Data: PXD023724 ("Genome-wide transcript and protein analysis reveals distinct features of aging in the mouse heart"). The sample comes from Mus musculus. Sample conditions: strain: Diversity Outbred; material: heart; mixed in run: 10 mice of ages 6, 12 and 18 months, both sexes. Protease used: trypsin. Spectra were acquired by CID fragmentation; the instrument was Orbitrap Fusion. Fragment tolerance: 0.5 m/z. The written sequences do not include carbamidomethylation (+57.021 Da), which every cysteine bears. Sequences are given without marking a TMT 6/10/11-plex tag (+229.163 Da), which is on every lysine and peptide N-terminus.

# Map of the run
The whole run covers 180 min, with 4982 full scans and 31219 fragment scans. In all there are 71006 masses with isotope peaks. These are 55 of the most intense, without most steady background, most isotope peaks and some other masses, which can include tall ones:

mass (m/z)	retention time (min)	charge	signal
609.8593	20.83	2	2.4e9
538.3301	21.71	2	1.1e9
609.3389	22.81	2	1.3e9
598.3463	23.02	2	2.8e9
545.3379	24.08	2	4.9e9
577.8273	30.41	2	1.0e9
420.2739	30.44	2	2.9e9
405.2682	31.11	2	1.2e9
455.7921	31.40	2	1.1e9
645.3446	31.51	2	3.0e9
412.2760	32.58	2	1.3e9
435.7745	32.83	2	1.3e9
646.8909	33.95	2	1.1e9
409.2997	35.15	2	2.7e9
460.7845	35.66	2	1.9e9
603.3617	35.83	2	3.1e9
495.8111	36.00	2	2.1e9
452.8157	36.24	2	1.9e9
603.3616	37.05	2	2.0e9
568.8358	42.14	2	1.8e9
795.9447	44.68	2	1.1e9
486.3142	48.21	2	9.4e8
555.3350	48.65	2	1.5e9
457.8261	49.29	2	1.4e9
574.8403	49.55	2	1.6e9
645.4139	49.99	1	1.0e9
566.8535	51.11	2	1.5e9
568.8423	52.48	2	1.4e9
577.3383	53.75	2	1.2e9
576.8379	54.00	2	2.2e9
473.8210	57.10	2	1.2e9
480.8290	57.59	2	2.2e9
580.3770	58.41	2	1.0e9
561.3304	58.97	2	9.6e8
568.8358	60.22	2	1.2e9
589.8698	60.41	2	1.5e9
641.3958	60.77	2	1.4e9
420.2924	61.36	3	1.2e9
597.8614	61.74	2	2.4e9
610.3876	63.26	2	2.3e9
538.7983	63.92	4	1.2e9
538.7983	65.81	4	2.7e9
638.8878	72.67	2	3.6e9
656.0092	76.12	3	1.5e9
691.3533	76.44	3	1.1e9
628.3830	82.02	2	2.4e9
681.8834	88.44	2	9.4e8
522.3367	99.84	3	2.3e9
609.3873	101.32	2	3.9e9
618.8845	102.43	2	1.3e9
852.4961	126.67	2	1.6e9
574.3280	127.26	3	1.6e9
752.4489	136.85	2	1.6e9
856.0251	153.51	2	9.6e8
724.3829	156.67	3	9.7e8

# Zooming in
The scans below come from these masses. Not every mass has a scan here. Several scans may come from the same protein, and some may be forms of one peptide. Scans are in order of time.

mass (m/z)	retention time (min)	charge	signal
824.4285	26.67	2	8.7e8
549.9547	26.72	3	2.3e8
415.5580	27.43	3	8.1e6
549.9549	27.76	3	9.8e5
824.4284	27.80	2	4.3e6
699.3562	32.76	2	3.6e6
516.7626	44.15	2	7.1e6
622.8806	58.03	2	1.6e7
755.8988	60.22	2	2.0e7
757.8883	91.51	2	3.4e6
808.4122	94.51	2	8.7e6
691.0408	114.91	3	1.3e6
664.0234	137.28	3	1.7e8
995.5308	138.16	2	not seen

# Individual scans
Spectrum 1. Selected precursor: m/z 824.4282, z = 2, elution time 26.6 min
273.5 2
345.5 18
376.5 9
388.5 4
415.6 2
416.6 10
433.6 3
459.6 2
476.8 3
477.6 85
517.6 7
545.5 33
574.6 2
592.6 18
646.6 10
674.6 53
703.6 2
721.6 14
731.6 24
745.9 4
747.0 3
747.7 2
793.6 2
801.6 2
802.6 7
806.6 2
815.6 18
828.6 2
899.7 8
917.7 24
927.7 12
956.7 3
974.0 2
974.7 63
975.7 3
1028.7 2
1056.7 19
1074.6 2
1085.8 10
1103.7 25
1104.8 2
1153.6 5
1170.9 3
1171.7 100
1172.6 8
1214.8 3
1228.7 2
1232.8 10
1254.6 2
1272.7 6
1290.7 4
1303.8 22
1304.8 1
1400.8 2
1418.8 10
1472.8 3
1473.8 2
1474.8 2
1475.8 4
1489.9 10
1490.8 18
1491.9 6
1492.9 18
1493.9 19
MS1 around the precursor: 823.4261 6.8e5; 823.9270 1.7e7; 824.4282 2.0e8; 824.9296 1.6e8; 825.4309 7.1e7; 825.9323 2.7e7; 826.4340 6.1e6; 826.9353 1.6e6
Marked peaks:
376.5,y1 +K
477.6,y2 +T
592.6,y3 +D
721.6,y4 +E
917.7,y6 +PV
974.7,y7 +G
1103.7,y8 +E
1232.8,y9 +E
1303.8,y10 +A
345.5,b1 +D
416.6,b2 +A
545.5,b3 +E
674.6,b4 +E
731.6,b5 +G
828.6,b6 +P
927.7,b7 +V
1056.7,b8 +E
1171.7,b9 +D
1272.7,b10 +T
802.6,y5-H2O
956.7,y7-H2O
1085.8,y8-H2O
1214.8,y9-H2O
1153.6,b9-H2O
388.5,a2
517.6,a3
646.6,a4
1028.7,a8
899.7,y6-H2O or a7
815.6,prec-H2O²⁺
975.7,y7+i
1104.8,y8+i
1172.6,b9+i
1304.8,y10+i
Interpretation: DAEEGPVEDTK (99%)
Source protein: Troponin T, cardiac muscle (Tnnt2, P50752)

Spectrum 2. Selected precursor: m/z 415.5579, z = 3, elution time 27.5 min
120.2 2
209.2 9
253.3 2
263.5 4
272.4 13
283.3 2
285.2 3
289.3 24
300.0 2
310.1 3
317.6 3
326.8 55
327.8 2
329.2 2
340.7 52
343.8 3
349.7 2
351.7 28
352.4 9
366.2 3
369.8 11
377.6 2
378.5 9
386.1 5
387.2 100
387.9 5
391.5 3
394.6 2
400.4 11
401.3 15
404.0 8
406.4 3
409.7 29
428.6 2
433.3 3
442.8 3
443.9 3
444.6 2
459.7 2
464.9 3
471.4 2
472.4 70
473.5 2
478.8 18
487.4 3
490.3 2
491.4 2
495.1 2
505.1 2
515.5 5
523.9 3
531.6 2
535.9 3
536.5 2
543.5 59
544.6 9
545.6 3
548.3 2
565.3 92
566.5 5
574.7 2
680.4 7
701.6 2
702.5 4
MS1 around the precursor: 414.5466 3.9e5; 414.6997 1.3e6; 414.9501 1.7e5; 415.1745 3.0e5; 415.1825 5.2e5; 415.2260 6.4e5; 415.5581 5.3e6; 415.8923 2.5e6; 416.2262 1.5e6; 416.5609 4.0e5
Marked peaks:
289.3,y2 +NR
565.3,y4 +FE
283.3,y4²⁺
702.5,y5 +H
351.7,y5²⁺
387.2,y6²⁺ +A
472.4,b2 +IE
543.5,b3 +A
272.4,b3²⁺
680.4,b4 +H
340.7,b4²⁺
478.8,b6²⁺ +FE
535.9,b7²⁺ +N
401.3,y3-NH3
378.5,y6-H2O²⁺
515.5,a3
409.7,prec-H2O³⁺
120.2,immonium F
473.5,b2+i
544.6,b3+i
566.5,y4+i
Interpretation: IEAHFENR (99%)
Source protein: Troponin T, cardiac muscle (Tnnt2, P50752)

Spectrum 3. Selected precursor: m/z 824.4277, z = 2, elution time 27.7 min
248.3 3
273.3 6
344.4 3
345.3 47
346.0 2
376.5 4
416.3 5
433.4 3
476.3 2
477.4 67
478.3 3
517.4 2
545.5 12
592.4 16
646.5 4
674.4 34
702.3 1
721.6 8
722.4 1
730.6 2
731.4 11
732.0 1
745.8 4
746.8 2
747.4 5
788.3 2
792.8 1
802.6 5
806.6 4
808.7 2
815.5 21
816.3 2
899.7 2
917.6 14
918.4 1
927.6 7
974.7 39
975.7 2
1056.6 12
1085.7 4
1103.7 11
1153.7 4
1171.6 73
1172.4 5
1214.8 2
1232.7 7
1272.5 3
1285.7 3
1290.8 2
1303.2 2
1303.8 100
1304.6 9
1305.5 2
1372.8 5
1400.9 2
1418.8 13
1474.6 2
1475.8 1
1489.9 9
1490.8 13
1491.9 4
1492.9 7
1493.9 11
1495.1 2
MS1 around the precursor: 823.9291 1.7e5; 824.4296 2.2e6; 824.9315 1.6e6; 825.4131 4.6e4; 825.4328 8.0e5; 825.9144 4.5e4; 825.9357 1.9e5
Same precursor as scan 1. Shared peaks include scan 1's y2, y3, y4, y6, y7, y8, y9 and y10.
Marked peaks:
376.5,y1 +K
477.4,y2 +T
592.4,y3 +D
721.6,y4 +E
917.6,y6 +PV
974.7,y7 +G
1103.7,y8 +E
1232.7,y9 +E
1303.8,y10 +A
345.3,b1 +D
416.3,b2 +A
545.5,b3 +E
674.4,b4 +E
731.4,b5 +G
927.6,b7 +PV
1056.6,b8 +E
1171.6,b9 +D
1272.5,b10 +T
802.6,y5-H2O
1085.7,y8-H2O
1214.8,y9-H2O
1285.7,y10-H2O
1153.7,b9-H2O
517.4,a3
646.5,a4
815.5,prec-H2O²⁺
478.3,y2+i
722.4,y4+i
975.7,y7+i
1172.4,b9+i
1304.6,y10+i
Interpretation: DAEEGPVEDTK (99%)
Source protein: Troponin T, cardiac muscle (Tnnt2, P50752)

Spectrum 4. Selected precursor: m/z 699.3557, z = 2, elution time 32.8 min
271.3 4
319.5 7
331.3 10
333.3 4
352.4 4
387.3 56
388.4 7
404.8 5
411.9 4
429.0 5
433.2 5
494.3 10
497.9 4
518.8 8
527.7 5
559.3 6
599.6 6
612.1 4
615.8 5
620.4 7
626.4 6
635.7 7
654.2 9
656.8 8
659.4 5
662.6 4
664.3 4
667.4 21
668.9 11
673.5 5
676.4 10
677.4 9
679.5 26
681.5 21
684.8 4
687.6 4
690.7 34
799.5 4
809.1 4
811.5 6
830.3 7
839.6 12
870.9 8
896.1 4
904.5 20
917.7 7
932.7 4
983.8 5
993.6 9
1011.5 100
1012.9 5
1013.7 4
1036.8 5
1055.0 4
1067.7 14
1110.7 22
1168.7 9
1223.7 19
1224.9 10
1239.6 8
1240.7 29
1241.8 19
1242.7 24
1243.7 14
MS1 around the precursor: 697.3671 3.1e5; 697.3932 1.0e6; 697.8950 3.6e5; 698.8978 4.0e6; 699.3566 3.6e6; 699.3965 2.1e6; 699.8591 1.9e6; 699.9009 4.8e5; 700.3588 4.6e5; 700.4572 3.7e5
Marked peaks:
387.3,y3 +VLR
904.5,y8
1067.7,y9 +Y
331.3,b1 +T
494.3,b2 +Y
679.5,b4 +GQ
839.6,b5 +C
1011.5,b7 +GD
1110.7,b8 +V
1223.7,b9 +L
662.6,b4-NH3
993.6,b7-H2O
811.5,a5
690.7,prec-H2O²⁺
388.4,y3+i
Interpretation: TYGQCGDVLR (99%)
Source protein: Myosin light chain 3 (Myl3, P09542) (or a close relative)

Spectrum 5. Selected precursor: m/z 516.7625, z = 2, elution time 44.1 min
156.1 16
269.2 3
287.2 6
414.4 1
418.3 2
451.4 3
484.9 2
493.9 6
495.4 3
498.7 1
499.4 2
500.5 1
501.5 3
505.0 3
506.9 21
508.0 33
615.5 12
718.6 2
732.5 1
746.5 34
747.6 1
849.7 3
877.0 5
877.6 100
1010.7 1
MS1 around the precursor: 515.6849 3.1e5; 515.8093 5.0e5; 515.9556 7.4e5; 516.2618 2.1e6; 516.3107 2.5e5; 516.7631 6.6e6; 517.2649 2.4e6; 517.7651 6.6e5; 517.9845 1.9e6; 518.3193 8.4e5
Marked peaks:
156.1,y1 +H
287.2,y2 +M
418.3,y3 +M
414.4,b2 +AL
501.5,b3 +S
615.5,b4 +N
746.5,b5 +M
877.6,b6 +M
269.2,y2-H2O
718.6,a5
849.7,a6
508.0,prec-H2O²⁺
747.6,b5+i
Interpretation: ALSNMMH (99%)
Source protein: Troponin T, cardiac muscle (Tnnt2, P50752)

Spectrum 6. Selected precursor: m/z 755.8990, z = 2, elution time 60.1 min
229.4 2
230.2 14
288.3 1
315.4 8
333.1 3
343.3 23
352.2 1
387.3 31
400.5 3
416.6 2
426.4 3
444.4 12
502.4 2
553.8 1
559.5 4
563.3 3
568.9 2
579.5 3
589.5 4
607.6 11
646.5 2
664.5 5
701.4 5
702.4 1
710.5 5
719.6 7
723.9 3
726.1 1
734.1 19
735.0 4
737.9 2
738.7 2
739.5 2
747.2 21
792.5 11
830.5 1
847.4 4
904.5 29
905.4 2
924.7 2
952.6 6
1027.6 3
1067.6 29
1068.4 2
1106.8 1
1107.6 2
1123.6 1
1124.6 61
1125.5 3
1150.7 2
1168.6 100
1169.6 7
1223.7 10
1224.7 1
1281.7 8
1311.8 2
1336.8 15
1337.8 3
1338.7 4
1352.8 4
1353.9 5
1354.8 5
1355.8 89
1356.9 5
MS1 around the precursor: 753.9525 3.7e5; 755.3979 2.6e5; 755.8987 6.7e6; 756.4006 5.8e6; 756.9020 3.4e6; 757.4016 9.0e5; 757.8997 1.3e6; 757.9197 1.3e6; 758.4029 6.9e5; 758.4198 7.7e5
Relative to scan 4, the neutral mass is about 113.09 Da heavier. Recurring here: that scan's y3, y8 and y9. Moved by the same mass: that scan's b1 to 444.4 (b2 here), b2 to 607.6 (b3 here), b4 to 792.5 (b5 here), b5 to 952.6 (b6 here), b7 to 1124.6 (b8 here).
Marked peaks:
288.3,y2 +LR
387.3,y3 +V
502.4,y4 +D
559.5,y5 +G
847.4,y7 +QC
904.5,y8 +G
1067.6,y9 +Y
1168.6,y10 +T
343.3,b1 +I
444.4,b2 +T
607.6,b3 +Y
664.5,b4 +G
792.5,b5 +Q
952.6,b6 +C
1124.6,b8 +GD
1223.7,b9 +V
1336.8,b10 +L
701.4,y6-H2O
426.4,b2-H2O
589.5,b3-H2O
315.4,a1
579.5,a3
747.2,prec-H2O²⁺
905.4,y8+i
1068.4,y9+i
1125.5,b8+i
1169.6,y10+i
1224.7,b9+i
1337.8,b10+i
Interpretation: ITYGQCGDVLR (99%)
Source protein: Myosin light chain 3 (Myl3, P09542) (or a close relative)

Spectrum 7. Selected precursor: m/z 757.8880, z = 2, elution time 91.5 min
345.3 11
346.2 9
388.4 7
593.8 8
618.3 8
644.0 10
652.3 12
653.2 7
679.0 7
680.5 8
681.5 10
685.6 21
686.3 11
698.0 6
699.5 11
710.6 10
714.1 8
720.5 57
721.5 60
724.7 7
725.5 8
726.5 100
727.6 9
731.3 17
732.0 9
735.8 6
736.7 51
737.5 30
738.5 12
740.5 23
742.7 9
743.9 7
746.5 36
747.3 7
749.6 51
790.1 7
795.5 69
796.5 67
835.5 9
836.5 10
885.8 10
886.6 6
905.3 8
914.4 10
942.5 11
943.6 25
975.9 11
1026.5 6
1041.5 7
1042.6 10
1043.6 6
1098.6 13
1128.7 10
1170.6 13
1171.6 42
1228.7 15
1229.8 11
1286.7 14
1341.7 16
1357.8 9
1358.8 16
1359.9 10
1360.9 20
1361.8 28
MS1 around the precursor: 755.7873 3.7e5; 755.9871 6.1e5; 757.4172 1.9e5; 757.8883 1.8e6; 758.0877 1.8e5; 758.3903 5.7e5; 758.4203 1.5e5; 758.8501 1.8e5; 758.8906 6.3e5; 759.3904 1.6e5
Marked peaks:
345.3,y3 +GLR
720.5,y6 +FVE
835.5,y7 +D
1228.7,y10 +TYE
388.4,b2 +GT
680.5,b4 +YE
795.5,b5 +D
942.5,b6 +F
1041.5,b7 +V
1170.6,b8 +E
1229.8,y10+i
Interpretation: GTYEDFVEGLR (99%)
Source protein: Myosin light chain 3 (Myl3, P09542) (or a close relative)

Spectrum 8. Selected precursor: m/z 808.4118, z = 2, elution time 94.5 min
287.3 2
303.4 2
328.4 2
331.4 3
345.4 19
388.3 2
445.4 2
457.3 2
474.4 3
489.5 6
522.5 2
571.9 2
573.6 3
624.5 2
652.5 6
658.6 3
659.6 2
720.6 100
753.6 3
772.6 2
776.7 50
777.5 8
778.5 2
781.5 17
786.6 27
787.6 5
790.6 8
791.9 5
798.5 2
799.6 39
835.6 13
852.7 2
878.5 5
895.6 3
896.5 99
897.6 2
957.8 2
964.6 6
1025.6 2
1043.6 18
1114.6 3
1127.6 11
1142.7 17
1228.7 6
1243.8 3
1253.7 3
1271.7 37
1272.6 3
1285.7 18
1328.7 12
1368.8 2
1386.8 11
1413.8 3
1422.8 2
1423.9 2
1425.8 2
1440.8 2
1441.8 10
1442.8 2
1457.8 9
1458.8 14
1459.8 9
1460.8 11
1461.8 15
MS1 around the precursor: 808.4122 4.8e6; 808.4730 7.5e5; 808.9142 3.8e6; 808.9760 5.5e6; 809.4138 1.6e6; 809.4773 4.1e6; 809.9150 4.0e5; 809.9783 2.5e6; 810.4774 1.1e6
Against scan 7, this peptide measures about 101.05 Da heavier. The peaks in common include that scan's y3, y6, y7 and y10. Moved by the same mass: that scan's b2 to 489.5 (b3 here), b4 to 781.5 (b5 here), b5 to 896.5 (b6 here), b6 to 1043.6 (b7 here), b7 to 1142.7 (b8 here).
Marked peaks:
345.4,y3 +GLR
474.4,y4 +E
573.6,y5 +V
720.6,y6 +F
835.6,y7 +D
964.6,y8 +E
1127.6,y9 +Y
1228.7,y10 +T
1285.7,y11 +G
331.4,b1 +T
388.3,b2 +G
489.5,b3 +T
652.5,b4 +Y
781.5,b5 +E
896.5,b6 +D
1043.6,b7 +F
1142.7,b8 +V
1271.7,b9 +E
1328.7,b10 +G
1441.8,b11 +L
328.4,y3-NH3
457.3,y4-NH3
878.5,b6-H2O
1025.6,b7-H2O
1253.7,b9-H2O
1423.9,b11-H2O
303.4,a1
624.5,a4
753.6,a5
1114.6,a8
1413.8,a11
799.6,prec-H2O²⁺
897.6,b6+i
1272.6,b9+i
1442.8,b11+i
Interpretation: TGTYEDFVEGLR (99%)
Source protein: Myosin light chain 3 (Myl3, P09542)

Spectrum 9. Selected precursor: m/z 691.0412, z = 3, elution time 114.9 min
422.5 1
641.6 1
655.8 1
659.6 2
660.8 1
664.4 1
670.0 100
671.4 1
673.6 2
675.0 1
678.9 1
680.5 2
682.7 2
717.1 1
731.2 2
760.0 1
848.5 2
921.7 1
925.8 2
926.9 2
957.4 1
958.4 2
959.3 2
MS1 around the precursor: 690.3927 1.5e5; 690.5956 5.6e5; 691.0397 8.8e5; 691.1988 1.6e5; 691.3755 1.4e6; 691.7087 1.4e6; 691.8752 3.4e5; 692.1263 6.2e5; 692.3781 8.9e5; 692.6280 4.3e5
Marked peaks:
731.2,y11²⁺
673.6,y10-H2O²⁺
Interpretation: M(+15.99)YAPAWVAPEALQK and a sodium ion in place of a proton (+21.982 Da), position not fixed by the fragments (35%); else anything else (65%)
Source protein: Scaffold protein ILK (Ilk, O55222), if the peptide is right

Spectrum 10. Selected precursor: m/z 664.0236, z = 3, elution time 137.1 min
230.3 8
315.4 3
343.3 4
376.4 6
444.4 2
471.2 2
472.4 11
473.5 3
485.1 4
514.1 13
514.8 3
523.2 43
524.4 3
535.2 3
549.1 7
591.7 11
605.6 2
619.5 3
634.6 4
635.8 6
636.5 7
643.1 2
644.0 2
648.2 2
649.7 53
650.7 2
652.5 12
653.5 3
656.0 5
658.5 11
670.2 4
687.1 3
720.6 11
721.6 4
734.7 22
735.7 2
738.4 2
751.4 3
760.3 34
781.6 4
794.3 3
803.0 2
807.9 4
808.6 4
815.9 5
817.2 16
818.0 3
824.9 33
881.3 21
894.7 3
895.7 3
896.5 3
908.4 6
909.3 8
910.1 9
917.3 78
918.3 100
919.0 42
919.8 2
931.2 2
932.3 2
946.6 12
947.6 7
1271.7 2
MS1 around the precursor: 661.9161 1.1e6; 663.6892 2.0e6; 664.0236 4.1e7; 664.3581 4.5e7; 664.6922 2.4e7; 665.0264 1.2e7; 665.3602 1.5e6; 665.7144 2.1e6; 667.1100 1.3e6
Marked peaks:
376.4,y1 +K
523.2,y2 +F
652.5,y3 +E
781.6,y4 +E
894.7,y5 +I
760.3,y10²⁺
824.9,y11²⁺ +E
343.3,b1 +I
472.4,b2 +E
619.5,b3 +F
720.6,b4 +T
485.1,b6²⁺ +PE(+21.98)
549.1,b7²⁺ +Q
605.6,b8²⁺ +I
670.2,b9²⁺ +E
734.7,b10²⁺ +E
807.9,b11²⁺ +F
634.6,y3-H2O
315.4,a1
591.7,a3
658.5,prec-H2O³⁺
473.5,b2+i
524.4,y2+i
653.5,y3+i
721.6,b4+i
Interpretation: IEFTPEQIEEFK + a sodium ion in place of a proton (+21.982 Da) (site open) (90%)
Source protein: Myosin light chain 3 (Myl3, P09542)

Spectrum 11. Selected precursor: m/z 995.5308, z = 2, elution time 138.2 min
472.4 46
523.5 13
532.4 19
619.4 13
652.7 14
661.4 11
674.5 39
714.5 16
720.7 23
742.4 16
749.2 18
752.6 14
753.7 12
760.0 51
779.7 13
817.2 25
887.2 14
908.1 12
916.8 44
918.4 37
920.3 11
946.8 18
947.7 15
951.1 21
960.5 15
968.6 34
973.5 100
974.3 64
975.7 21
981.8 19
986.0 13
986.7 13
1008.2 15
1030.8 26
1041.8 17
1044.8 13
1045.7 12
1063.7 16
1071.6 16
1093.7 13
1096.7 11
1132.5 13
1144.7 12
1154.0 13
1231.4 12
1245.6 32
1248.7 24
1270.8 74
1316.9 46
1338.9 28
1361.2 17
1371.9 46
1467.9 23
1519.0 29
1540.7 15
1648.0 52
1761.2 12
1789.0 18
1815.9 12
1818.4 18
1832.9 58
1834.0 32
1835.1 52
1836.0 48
The same neutral mass as scan 10, in a different charge state. A modification may sit on another residue here, which would move the fragments between the two sites. The peaks in common include scan 10's b2, b3, b4, y2 and y10²⁺.
Marked peaks:
523.5,y2 +FK
674.5,y3 +E(+21.98)
916.8,y5 +IE
1044.8,y6 +Q
1270.8,y8 +PE
1371.9,y9 +T
1519.0,y10 +F
760.0,y10²⁺
1648.0,y11 +E
472.4,b2 +IE
619.4,b3 +F
720.7,b4 +T
946.8,b6 +PE
1316.9,b9 +QIE
1467.9,b10 +E(+21.98)
986.7,prec-H2O²⁺
Interpretation: IEFTPEQIEEFK with a sodium ion in place of a proton (+21.982 Da); the site is not settled (90%)
Source protein: Myosin light chain 3 (Myl3, P09542)

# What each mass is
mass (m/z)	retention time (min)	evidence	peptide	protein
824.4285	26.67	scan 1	DAEEGPVEDTK	Tnnt2
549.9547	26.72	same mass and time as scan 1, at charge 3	DAEEGPVEDTK	Tnnt2
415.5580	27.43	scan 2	IEAHFENR	Tnnt2
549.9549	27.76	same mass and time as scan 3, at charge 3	DAEEGPVEDTK	Tnnt2
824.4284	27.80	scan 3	DAEEGPVEDTK	Tnnt2
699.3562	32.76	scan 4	TYGQCGDVLR	Myl3 (or a close relative)
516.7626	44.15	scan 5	ALSNMMH	Tnnt2
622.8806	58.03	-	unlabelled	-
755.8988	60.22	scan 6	ITYGQCGDVLR	Myl3 (or a close relative)
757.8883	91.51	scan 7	GTYEDFVEGLR	Myl3 (or a close relative)
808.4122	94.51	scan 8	TGTYEDFVEGLR	Myl3
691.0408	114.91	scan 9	M(+15.99)YAPAWVAPEALQK plus a sodium ion in place of a proton (+21.982 Da), site not determined (only a guess)	Ilk, if the peptide is right
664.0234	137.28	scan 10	IEFTPEQIEEFK with a sodium ion in place of a proton (+21.982 Da); the site is not settled	Myl3
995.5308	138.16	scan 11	IEFTPEQIEEFK, carrying a sodium ion in place of a proton (+21.982 Da) at an undetermined site	Myl3

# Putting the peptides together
- Scans 1, 2, 3 and 5: 3 peptides of Troponin T, cardiac muscle (Tnnt2, P50752). These scans cover residues 66-76, 119-126 and 190-196 of its 301 residues.
- Scans 4, 6, 7, 8, 10 and 11: 5 peptides of Myosin light chain 3 (Myl3, P09542). These scans cover residues 53-64, 80-90 and 136-147 of its 204 residues. 3 of the peptides could also come from a close relative.